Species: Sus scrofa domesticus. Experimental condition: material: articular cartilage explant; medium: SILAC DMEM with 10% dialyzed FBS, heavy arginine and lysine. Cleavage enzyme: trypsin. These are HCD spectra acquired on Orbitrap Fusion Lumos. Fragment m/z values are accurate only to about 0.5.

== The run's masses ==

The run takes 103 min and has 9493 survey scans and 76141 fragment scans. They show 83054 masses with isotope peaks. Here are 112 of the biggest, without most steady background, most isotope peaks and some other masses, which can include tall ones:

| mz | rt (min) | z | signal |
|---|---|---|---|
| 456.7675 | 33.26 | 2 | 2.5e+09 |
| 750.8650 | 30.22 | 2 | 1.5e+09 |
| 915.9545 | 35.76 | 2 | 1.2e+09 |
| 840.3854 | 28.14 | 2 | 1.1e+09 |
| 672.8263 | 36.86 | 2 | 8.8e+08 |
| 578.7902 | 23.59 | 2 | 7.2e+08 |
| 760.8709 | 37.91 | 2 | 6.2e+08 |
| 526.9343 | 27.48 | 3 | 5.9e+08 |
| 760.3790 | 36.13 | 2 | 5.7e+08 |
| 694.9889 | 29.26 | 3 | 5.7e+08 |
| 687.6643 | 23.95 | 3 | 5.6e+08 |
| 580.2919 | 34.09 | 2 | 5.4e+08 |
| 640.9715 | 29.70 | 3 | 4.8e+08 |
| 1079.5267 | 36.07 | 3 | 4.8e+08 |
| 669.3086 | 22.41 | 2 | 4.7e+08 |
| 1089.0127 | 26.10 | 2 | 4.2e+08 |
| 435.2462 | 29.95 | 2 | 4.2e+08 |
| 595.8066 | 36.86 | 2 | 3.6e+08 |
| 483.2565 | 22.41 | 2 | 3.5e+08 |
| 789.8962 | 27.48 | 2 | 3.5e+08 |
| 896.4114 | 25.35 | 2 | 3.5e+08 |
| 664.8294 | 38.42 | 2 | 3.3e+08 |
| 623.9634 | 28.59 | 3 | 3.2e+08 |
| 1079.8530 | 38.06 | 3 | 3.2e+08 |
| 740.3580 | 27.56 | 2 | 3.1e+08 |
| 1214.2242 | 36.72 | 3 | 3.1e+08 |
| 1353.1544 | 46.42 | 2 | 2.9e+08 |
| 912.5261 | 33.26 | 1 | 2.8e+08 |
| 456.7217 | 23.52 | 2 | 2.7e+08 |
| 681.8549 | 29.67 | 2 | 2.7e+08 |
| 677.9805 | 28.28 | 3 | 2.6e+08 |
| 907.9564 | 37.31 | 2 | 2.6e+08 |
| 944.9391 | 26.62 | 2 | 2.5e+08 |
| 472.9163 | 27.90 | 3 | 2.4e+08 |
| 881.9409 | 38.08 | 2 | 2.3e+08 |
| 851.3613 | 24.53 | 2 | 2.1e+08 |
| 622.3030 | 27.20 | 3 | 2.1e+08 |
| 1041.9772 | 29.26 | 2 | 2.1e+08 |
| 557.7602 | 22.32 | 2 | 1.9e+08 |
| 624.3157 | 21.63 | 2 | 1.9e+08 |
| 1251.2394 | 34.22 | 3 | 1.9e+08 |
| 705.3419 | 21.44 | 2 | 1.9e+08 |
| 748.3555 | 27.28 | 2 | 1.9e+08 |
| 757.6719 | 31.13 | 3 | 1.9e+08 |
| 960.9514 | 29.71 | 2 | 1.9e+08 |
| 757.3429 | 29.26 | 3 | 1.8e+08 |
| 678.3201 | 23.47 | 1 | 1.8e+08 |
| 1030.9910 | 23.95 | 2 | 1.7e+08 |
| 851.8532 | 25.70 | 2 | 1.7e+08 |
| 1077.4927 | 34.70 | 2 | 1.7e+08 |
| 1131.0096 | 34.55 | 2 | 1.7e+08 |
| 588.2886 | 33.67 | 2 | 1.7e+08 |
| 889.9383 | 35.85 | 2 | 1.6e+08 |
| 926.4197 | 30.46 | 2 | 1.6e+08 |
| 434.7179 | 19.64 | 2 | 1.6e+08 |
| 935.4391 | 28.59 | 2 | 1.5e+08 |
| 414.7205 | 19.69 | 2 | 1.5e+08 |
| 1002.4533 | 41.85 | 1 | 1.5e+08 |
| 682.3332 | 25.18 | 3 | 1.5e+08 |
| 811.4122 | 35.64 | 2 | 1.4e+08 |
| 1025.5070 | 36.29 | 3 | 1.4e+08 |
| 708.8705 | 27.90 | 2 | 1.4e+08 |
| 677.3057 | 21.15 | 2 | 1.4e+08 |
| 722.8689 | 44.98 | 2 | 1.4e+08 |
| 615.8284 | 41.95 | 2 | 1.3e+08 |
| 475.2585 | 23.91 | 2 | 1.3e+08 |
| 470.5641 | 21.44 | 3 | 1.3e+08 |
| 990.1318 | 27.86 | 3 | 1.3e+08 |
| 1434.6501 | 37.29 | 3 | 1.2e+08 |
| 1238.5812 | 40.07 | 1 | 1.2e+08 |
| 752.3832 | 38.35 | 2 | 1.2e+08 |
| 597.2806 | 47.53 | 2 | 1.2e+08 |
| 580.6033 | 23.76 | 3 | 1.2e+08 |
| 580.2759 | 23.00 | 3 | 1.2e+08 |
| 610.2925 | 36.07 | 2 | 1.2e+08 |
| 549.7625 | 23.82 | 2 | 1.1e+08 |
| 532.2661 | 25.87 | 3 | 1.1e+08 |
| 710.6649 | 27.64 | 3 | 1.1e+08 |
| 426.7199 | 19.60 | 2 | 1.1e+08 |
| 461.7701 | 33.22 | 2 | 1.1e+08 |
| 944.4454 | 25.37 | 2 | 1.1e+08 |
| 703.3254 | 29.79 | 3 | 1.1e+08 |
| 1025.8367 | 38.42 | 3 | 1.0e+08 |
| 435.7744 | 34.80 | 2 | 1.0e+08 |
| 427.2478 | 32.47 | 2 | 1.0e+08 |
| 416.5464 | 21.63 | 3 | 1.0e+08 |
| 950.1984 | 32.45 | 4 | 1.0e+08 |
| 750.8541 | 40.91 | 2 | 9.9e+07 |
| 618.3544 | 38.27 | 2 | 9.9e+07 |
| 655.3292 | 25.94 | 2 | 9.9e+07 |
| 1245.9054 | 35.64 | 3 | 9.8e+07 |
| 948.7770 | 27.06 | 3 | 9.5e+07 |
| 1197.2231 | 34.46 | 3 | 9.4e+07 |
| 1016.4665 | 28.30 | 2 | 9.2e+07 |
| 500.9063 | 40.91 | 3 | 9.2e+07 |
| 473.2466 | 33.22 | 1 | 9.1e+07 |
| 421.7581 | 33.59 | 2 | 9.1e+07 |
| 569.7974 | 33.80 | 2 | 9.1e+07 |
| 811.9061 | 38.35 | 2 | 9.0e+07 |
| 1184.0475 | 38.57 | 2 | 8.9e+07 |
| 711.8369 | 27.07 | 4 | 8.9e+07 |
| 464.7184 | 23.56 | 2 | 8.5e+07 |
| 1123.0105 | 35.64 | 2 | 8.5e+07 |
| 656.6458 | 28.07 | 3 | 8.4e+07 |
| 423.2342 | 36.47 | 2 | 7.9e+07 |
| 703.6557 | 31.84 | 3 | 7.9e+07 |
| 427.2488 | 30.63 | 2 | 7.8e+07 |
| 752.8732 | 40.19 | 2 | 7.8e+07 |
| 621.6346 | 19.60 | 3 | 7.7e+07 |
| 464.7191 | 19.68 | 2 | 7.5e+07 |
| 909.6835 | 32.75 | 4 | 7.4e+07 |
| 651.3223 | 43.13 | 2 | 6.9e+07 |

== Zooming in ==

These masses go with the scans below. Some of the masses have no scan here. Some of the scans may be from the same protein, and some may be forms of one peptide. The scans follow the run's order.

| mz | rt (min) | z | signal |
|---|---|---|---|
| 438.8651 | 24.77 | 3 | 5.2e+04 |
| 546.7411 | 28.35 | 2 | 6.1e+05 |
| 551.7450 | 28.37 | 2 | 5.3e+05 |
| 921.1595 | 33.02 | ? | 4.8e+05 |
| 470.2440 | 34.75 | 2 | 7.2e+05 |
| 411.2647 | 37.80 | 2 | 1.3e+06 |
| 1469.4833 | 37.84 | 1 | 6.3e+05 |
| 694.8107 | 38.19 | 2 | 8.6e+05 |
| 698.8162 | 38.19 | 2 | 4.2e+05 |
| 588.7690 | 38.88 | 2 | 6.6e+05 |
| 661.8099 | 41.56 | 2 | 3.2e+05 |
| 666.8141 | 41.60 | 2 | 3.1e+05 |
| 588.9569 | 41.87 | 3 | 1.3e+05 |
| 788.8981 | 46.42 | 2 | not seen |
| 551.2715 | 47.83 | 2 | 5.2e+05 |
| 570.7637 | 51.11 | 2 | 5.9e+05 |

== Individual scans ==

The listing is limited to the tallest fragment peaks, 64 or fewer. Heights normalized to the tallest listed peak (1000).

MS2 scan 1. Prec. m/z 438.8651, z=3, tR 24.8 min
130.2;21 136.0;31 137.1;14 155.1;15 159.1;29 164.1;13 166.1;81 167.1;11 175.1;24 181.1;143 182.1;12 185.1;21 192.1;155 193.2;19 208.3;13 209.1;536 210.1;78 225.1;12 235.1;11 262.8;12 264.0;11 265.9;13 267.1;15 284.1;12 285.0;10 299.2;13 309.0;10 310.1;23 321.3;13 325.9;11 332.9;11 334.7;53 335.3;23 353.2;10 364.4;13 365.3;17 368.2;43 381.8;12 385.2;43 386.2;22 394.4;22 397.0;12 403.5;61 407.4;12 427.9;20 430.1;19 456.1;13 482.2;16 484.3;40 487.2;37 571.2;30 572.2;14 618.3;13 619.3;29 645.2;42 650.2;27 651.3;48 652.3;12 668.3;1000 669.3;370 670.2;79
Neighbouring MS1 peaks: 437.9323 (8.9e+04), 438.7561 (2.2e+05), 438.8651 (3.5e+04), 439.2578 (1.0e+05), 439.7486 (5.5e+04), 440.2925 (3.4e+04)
Possible identities:
1. C[Carbamidomethyl]SHVWGTTC[Carbamidomethyl]AK[Label:13C(6)15N(2)] (confidence 0.99)
Source protein: 3'-phosphoadenosine 5'-phosphosulfate synthase 2 (PAPSS2, A0A4X1V5P4)
Assigned peaks:
ion	m/z
y2-NH3+	209.1
y3-H2O+	368.2
b3+	385.2
y6+	645.2
b4+	484.3
y4+	487.2
immonium W	159.1

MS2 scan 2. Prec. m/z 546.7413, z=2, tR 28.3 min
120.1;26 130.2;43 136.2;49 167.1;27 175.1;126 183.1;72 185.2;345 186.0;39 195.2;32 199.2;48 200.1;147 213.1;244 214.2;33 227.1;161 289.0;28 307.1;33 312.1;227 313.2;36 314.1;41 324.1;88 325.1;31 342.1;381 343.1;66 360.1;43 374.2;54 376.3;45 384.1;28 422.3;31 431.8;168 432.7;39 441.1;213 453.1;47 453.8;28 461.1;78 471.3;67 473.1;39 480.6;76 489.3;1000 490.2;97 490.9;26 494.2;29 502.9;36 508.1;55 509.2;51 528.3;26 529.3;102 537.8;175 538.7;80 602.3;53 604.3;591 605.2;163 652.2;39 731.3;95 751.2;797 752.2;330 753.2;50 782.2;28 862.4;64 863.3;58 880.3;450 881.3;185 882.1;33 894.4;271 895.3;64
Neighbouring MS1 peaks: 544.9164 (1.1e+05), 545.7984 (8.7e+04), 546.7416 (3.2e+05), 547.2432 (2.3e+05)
Possible identities:
1. DPEFYEHR (confidence 0.99)
Source protein: 3'-phosphoadenosine 5'-phosphosulfate synthase 2 (PAPSS2, A0A4X1V5P4)
Assigned peaks:
ion	m/z
y7++ or b4+	489.3
y5+	751.2
y4+	604.3
y6+	880.3
b3+	342.1
a2+	185.2
y5+ iso1	752.2
b2+	213.1
y2+	312.1
y3+ or y6++	441.1
y6+ iso1	881.3
precursor-H2O++	537.8
y6-H2O++	431.8
y4+ iso1	605.2
y1+	175.1
b3-H2O+	324.1
a4+	461.1
y6-H2O+	862.4
y5++	376.3
a3+	314.1
b5+	652.2
b2-H2O+	195.2
immonium F	120.1

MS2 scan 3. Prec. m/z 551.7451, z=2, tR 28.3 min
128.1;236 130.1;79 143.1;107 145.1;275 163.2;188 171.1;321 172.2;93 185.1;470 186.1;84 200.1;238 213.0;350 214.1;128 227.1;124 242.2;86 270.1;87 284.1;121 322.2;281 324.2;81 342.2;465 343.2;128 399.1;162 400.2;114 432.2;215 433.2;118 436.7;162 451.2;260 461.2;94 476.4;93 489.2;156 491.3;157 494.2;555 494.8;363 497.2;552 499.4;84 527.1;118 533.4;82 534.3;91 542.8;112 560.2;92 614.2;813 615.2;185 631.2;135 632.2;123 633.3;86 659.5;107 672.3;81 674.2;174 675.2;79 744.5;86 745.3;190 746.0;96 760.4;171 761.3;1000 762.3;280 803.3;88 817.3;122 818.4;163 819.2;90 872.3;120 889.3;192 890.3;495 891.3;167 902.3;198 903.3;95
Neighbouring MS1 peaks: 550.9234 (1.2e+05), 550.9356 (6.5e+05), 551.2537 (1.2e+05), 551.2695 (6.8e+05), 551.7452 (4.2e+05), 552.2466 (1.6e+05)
Compared with scan 2, the neutral mass is about 10.01 Da heavier. Shared peaks include scan 2's b2+ and b3+. Shifted by that mass: that scan's y2+ to 322.2, y4+ to 614.2, y5+ to 761.3, y6+ to 890.3.
Possible identities:
1. DPEFYEHR[Label:13C(6)15N(4)] (confidence 0.99)
Source protein: 3'-phosphoadenosine 5'-phosphosulfate synthase 2 (PAPSS2, A0A4X1V5P4)
Assigned peaks:
ion	m/z
y5+	761.3
y4+	614.2
y7++	494.2
y6+	890.3
y1+ or a2+	185.1
b3+	342.2
b2+	213.0
y2+	322.2
y5+ iso1	762.3
y3+	451.2
y4+ iso1	615.2
y6+ iso1	891.3
b4+	489.2
precursor-H2O++	542.8

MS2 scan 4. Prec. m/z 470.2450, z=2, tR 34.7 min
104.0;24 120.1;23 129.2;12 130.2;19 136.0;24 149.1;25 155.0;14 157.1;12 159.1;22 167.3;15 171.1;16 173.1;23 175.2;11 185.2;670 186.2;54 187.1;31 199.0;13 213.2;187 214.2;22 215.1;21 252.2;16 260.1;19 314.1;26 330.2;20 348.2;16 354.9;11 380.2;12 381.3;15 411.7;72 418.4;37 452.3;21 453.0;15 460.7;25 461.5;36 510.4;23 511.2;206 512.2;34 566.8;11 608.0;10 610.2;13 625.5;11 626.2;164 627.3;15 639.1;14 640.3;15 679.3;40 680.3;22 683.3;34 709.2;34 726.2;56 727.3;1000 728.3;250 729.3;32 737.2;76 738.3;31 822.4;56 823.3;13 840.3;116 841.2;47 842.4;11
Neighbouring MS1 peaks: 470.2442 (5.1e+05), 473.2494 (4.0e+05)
Possible identities:
1. VLTDYYR[Label:13C(6)15N(4)] (confidence 0.99)
Source protein: 3'-phosphoadenosine 5'-phosphosulfate synthase 2 (PAPSS2, A0A4X1V5P4)
Assigned peaks:
ion	m/z
y5+	727.3
a2+ or y1+	185.2
y5+ iso1	728.3
y3+	511.2
b2+	213.2
y4+	626.2
y6+	840.3
b6-H2O+	737.2
y6-H2O+	822.4
y6+ iso1	841.2
y3+ iso1	512.2
b6-H2O+ iso1	738.3
b3+	314.1
immonium Y	136.0
y4+ iso1	627.3

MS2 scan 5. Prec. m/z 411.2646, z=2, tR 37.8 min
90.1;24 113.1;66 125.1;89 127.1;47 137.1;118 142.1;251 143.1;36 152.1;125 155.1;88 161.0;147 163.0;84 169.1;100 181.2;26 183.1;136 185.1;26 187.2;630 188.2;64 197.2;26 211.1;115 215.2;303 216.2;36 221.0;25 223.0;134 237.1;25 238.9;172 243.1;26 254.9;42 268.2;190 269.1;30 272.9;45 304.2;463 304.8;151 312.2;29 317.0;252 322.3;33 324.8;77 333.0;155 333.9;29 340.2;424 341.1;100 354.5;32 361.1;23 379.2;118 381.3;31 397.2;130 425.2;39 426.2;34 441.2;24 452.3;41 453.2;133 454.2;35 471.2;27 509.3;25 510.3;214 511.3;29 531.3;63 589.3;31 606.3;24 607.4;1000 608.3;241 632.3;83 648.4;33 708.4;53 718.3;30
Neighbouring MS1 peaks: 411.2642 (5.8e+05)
Possible identities:
1. LTPLEIK[Label:13C(6)15N(2)] (confidence 0.99)
Source protein: 3'-phosphoadenosine 5'-phosphosulfate synthase 2 (PAPSS2, A0A4X1V5P4)
Assigned peaks:
ion	m/z
y5+	607.4
a2+	187.2
y5++	304.2
b2+	215.2
y5+ iso1	608.3
y4+	510.3
y2+	268.2
y3+	397.2
y3-H2O+	379.2
y1-H2O+	137.1
y1+	155.1
y6+	708.4
b4+	425.2
y5-H2O+	589.3
y4+ iso1	511.3
b3+	312.2
b2-H2O+	197.2

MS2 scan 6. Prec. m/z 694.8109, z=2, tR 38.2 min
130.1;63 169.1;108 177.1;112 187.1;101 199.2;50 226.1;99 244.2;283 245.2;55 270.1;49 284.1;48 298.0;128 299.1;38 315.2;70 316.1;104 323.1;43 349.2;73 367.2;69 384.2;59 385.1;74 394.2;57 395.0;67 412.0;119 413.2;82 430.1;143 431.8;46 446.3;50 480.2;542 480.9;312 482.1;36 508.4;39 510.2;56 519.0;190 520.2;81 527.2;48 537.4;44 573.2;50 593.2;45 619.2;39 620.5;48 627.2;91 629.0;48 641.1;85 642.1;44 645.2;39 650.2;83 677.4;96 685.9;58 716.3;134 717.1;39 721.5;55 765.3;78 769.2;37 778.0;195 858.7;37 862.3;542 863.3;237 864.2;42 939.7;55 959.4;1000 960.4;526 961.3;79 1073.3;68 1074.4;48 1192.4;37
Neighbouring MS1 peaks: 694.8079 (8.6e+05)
Possible identities:
1. EGENPPDGFMAPK (confidence 0.99)
Source protein: 3'-phosphoadenosine 5'-phosphosulfate synthase 2 (PAPSS2, A0A4X1V5P4)
Assigned peaks:
ion	m/z
y9+	959.4
y8+	862.3
y9++	480.2
y9+ iso1	960.4
y2+	244.2
y8+ iso1	863.3
b4+	430.1
b3-H2O+	298.0
b4-H2O+	412.0
b2-H2O+	169.1
b3+	316.1
b2+	187.1
y2-H2O+	226.1
y6+	650.2
y7+	765.3
y3+	315.2
y1-NH3+	130.1
precursor-H2O++	685.9
b5-NH3+	510.2
y4+	446.3
b5+	527.2
y8++	431.8
y5+	593.2
y10++	537.4

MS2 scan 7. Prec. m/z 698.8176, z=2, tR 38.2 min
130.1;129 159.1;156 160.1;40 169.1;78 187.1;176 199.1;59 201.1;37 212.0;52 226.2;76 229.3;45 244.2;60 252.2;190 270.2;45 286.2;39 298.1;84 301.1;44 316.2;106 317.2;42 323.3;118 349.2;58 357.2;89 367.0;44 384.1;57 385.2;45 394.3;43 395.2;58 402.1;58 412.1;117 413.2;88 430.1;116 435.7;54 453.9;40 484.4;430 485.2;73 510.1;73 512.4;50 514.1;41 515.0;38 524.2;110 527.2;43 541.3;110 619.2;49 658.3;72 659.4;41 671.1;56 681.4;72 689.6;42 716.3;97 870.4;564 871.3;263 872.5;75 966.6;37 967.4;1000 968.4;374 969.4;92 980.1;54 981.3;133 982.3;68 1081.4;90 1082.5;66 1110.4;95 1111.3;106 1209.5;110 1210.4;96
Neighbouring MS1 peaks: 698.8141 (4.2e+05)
Against scan 6, the neutral mass is about 8.01 Da heavier. Shared peaks include scan 6's b2+, b3+, b4+ and b5+. Moved by the same mass, divided by the ion's charge: scan 6's y2+ to 252.2, y3+ to 323.3, y6+ to 658.3, y8+ to 870.4, y8++ to 435.7.
Possible identities:
1. EGENPPDGFMAPK[Label:13C(6)15N(2)] (confidence 0.99)
Source protein: 3'-phosphoadenosine 5'-phosphosulfate synthase 2 (PAPSS2, A0A4X1V5P4)
Assigned peaks:
ion	m/z
y9+	967.4
y8+	870.4
y9++	484.4
y9+ iso1	968.4
y8+ iso1	871.3
y2+	252.2
b2+	187.1
a2+	159.1
y3+	323.3
b4-H2O+	412.1
b4+	430.1
y10++	541.3
b3+	316.2
y10+	1081.4
b3-H2O+	298.1
b2-H2O+	169.1
b5-NH3+	510.1
y6+	658.3
y10+ iso1	1082.5
a4+	402.1
y8++	435.7
b5+	527.2

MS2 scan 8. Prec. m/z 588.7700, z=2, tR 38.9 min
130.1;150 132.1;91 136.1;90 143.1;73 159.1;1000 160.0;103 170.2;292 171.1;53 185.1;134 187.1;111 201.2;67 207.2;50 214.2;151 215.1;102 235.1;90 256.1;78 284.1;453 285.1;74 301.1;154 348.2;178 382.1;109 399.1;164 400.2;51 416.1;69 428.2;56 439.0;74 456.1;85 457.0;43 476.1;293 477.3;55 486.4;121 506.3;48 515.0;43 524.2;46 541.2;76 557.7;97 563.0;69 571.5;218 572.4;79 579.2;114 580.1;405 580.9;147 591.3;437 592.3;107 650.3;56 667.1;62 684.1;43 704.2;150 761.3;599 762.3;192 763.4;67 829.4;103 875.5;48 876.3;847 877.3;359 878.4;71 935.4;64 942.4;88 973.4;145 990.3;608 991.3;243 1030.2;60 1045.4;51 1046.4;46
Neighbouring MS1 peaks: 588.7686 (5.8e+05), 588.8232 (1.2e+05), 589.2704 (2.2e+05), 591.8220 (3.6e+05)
Possible identities:
1. WNDGLDQYR[Label:13C(6)15N(4)] (confidence 0.99)
Source protein: 3'-phosphoadenosine 5'-phosphosulfate synthase 2 (PAPSS2, A0A4X1V5P4)
Assigned peaks:
ion	m/z
y7+	876.3
y8+	990.3
y6+	761.3
b2-NH3+	284.1
y4+	591.3
precursor-H2O++	580.1
y7+ iso1	877.3
y3+	476.1
y8+ iso1	991.3
y6+ iso1	762.3
y2+	348.2
b3-NH3+	399.1
b2+	301.1
y5+	704.2
y8-NH3+	973.4
y1+	185.1
y4+ iso1	592.3
b7+	829.4
immonium Y	136.1
b4-NH3+	456.1
b3+	416.1
y3+ iso1	477.3
b3-NH3+ iso1	400.2
b6-NH3+	684.1

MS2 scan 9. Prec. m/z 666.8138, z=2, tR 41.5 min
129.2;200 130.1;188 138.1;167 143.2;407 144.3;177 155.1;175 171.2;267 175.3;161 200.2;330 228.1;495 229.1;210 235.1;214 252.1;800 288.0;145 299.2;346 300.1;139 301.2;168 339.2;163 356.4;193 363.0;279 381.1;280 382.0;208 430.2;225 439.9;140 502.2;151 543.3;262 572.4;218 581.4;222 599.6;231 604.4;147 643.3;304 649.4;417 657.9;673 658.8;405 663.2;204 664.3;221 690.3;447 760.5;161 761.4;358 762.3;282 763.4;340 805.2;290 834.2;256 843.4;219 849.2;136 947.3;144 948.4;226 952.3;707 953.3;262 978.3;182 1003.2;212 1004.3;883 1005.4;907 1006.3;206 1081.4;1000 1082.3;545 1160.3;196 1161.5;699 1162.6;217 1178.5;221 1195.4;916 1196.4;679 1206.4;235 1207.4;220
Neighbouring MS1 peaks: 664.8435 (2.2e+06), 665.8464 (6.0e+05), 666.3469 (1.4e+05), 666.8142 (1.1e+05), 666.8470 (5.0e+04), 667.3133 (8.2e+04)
Possible identities:
1. HNEFDFISGTR[Label:13C(6)15N(4)] (confidence 0.99)
Source protein: 3'-phosphoadenosine 5'-phosphosulfate synthase 2 (PAPSS2, A0A4X1V5P4)
Assigned peaks:
ion	m/z
y9+	1081.4
y10+	1195.4
b2+	252.1
y8+	952.3
y10+ iso1	1196.4
precursor-H2O++	657.9
y9+ iso1	1082.3
y6+	690.3
b5+	643.3
y7+	805.2
b3+	381.1
b3-H2O+	363.0
y5+	543.3
y8+ iso1	953.3
y4+	430.2
y10-NH3+	1178.5
b2-NH3+	235.1

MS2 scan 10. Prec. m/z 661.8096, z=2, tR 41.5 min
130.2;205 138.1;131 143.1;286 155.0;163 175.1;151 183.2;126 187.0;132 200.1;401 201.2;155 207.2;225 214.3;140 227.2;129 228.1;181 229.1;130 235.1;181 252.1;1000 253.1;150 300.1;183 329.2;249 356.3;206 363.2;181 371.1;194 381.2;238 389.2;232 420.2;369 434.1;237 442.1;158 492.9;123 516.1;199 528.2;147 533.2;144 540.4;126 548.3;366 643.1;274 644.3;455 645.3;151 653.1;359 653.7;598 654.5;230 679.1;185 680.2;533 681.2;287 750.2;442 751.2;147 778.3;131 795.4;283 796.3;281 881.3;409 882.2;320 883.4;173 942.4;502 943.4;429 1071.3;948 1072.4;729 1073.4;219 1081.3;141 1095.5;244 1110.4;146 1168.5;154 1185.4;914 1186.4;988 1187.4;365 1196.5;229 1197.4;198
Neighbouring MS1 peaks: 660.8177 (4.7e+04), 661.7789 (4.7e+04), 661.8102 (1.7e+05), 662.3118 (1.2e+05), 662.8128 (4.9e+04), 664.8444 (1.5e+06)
Relative to scan 9, the neutral mass is about 10.01 Da lighter. Recurring here: that scan's b2+, b3+ and b5+. Shifted by that mass: scan 9's y4+ to 420.2, y5+ to 533.2, y6+ to 680.2, y7+ to 795.4, y8+ to 942.4.
Possible identities:
1. HNEFDFISGTR (confidence 0.99)
Source protein: 3'-phosphoadenosine 5'-phosphosulfate synthase 2 (PAPSS2, A0A4X1V5P4)
Assigned peaks:
ion	m/z
b2+	252.1
y9+	1071.3
y10+	1185.4
y9+ iso1	1072.4
precursor-NH3++	653.7
y6+	680.2
y8+	942.4
y4+	420.2
precursor-H2O++	653.1
y6+ iso1	681.2
y7+	795.4
b5+	643.1
b3+	381.2
b3-H2O+	363.2
b2-NH3+	235.1
y10-NH3+	1168.5
y1+	175.1
b4+	528.2
y5+	533.2
y7-NH3+	778.3

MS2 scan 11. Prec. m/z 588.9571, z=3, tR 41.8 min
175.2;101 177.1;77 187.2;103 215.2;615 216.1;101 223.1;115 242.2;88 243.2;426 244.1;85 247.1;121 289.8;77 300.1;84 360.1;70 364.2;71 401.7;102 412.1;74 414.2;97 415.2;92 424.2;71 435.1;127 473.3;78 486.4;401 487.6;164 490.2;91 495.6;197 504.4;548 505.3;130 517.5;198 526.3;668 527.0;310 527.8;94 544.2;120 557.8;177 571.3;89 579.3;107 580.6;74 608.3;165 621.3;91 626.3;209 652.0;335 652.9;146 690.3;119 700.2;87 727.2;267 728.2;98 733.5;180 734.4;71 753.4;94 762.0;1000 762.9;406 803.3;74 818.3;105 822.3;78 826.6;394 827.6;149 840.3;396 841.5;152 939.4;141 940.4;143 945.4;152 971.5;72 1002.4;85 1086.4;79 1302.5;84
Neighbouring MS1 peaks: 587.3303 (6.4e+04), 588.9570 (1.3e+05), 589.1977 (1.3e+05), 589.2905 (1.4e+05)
Possible identities:
1. LEGYSEFVLTHEGQR (confidence 0.99)
Source protein: 3'-phosphoadenosine 5'-phosphosulfate synthase 2 (PAPSS2, A0A4X1V5P4)
Assigned peaks:
ion	m/z
y13++	762.0
a2+	215.2
b2+	243.2
y7+	840.3
y14++	826.6
y11++	652.0
y6+	727.2
y5+	626.3
y12++	733.5
y10++ or y5-H2O+	608.3
y7+ iso1	841.5
y8+	939.4
y11+++ or a4+	435.1
y9++	544.2
y1+	175.2
y6+ iso1	728.2
b7++	414.2
b3+	300.1
y11+	1302.5
y9+	1086.4
y7-H2O+	822.3
y6++	364.2
y3+	360.1

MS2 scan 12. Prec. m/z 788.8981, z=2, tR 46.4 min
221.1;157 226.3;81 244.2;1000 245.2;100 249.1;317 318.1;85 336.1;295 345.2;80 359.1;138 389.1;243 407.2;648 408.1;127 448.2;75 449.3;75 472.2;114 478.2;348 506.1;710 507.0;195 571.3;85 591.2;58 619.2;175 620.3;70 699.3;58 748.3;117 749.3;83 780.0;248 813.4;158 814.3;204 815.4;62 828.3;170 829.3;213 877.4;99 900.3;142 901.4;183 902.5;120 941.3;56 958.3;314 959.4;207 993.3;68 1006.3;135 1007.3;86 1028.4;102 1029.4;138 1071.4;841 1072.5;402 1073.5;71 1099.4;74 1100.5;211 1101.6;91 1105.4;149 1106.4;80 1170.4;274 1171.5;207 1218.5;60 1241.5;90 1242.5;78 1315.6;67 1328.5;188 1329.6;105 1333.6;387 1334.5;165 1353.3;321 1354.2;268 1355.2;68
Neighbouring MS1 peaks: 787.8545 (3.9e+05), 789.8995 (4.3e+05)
Possible identities:
1. [Gln->pyro-Glu]-QHSAVLEEEVLDPK (confidence 0.99)
Source protein: 3'-phosphoadenosine 5'-phosphosulfate synthase 2 (PAPSS2, A0A4X1V5P4)
Assigned peaks:
ion	m/z
y2+	244.2
y9+	1071.4
b5+	506.1
b4+	407.2
y9+ iso1	1072.5
b12+	1333.6
a5+	478.2
b2+	249.1
y8+	958.3
b3+	336.1
y10+	1170.4
precursor-H2O++	780.0
b4-H2O+	389.1
y7+	829.3
y8+ iso1	959.4
y10+ iso1	1171.5
b5+ iso1	507.0
y12+	1328.5
b6+	619.2
b12+ iso1	1334.5
a2+	221.1
b10+	1105.4
y3+	359.1
b9+	1006.3
b4+ iso1	408.1
b7+	748.3
y4+	472.2
y12+ iso1	1329.6
b8+	877.4
y11+	1241.5
b9+ iso1	1007.3
y5+	571.3
b3-H2O+	318.1
b10+ iso1	1106.4
y11+ iso1	1242.5
b6+ iso1	620.3
b12-H2O+	1315.6
b11+	1218.5
a6+	591.2
y8-NH3+	941.3

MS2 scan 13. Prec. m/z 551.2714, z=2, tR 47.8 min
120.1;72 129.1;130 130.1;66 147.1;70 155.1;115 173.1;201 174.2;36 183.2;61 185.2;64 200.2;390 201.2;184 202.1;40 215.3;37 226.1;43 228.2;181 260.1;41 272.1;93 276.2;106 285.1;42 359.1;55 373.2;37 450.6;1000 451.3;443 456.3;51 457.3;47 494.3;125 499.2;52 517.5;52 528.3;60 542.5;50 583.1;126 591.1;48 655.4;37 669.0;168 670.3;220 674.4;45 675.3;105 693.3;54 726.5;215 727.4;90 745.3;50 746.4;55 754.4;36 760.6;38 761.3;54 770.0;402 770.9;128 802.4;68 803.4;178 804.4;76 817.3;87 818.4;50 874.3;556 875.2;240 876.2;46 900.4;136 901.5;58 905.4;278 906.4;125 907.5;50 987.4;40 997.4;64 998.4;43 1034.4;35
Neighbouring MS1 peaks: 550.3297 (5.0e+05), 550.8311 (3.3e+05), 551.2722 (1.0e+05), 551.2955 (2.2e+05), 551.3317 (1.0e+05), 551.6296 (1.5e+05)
Possible identities:
1. NLGFSPWDR[Label:13C(6)15N(4)] (confidence 0.99)
Source protein: 3'-phosphoadenosine 5'-phosphosulfate synthase 2 (PAPSS2, A0A4X1V5P4)
Assigned peaks:
ion	m/z
y7+	874.3
a2+	200.2
y7+ iso1	875.2
y5+	670.3
b2+	228.2
b8-NH3+	900.4
y4+	583.1
y8++	494.3
y6+	817.3
immonium F	120.1
b7+	802.4
y1+	185.2
b8-NH3+ iso1	901.5
y6+ iso1	818.4
b3+	285.1
y8+	987.4

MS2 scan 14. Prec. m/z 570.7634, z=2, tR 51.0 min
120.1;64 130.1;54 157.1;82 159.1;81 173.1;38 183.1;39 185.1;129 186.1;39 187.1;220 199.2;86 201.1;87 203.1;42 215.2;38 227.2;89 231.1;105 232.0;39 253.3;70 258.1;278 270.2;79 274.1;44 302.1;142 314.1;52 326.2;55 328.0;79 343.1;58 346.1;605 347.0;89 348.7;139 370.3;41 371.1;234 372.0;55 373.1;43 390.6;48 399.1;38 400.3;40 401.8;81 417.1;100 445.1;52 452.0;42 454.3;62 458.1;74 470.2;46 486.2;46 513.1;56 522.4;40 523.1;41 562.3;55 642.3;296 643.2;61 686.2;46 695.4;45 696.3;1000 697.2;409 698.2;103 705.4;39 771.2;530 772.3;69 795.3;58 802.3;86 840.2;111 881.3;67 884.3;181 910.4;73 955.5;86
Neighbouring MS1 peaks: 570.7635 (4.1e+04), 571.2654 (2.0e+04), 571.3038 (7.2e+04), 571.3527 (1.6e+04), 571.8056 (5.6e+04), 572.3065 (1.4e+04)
Possible identities:
1. DDDVPLDWR[Label:13C(6)15N(4)] (confidence 0.99)
Source protein: 3'-phosphoadenosine 5'-phosphosulfate synthase 2 (PAPSS2, A0A4X1V5P4)
Assigned peaks:
ion	m/z
y5+	696.3
b3+	346.1
y5+ iso1	697.2
y2+	371.1
y5++	348.7
y1+	185.1
b2+	231.1
a4+	417.1
immonium W	159.1
b3-H2O+	328.0
y7+	910.4
y6+	795.3
y2+ iso1	372.0
b4+	445.1
y3+	486.2
a2+	203.1

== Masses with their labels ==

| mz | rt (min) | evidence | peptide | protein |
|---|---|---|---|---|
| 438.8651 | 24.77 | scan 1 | C[Carbamidomethyl]SHVWGTTC[Carbamidomethyl]AK[Label:13C(6)15N(2)] | PAPSS2 |
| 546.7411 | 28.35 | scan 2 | DPEFYEHR | PAPSS2 |
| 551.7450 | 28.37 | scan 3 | DPEFYEHR[Label:13C(6)15N(4)] | PAPSS2 |
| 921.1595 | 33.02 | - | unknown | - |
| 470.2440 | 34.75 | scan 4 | VLTDYYR[Label:13C(6)15N(4)] | PAPSS2 |
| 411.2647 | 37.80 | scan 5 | LTPLEIK[Label:13C(6)15N(2)] | PAPSS2 |
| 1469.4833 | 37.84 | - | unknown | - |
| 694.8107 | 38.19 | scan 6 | EGENPPDGFMAPK | PAPSS2 |
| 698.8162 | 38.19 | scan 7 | EGENPPDGFMAPK[Label:13C(6)15N(2)] | PAPSS2 |
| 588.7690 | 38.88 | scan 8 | WNDGLDQYR[Label:13C(6)15N(4)] | PAPSS2 |
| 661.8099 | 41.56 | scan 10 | HNEFDFISGTR | PAPSS2 |
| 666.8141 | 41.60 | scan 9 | HNEFDFISGTR[Label:13C(6)15N(4)] | PAPSS2 |
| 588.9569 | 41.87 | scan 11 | LEGYSEFVLTHEGQR | PAPSS2 |
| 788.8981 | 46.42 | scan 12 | [Gln->pyro-Glu]-QHSAVLEEEVLDPK | PAPSS2 |
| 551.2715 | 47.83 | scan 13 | NLGFSPWDR[Label:13C(6)15N(4)] | PAPSS2 |
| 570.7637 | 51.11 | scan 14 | DDDVPLDWR[Label:13C(6)15N(4)] | PAPSS2 |

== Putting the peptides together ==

- Scans 1, 2, 3, 4, 5, 6, 7, 8, 9, 10, 11, 12, 13 and 14: 11 peptides of 3'-phosphoadenosine 5'-phosphosulfate synthase 2 (PAPSS2, A0A4X1V5P4). These scans cover residues 88-96, 315-329, 335-342, 347-357, 384-399, 455-463, 466-479, 575-585, 592-604 and 608-614 of its 620 residues.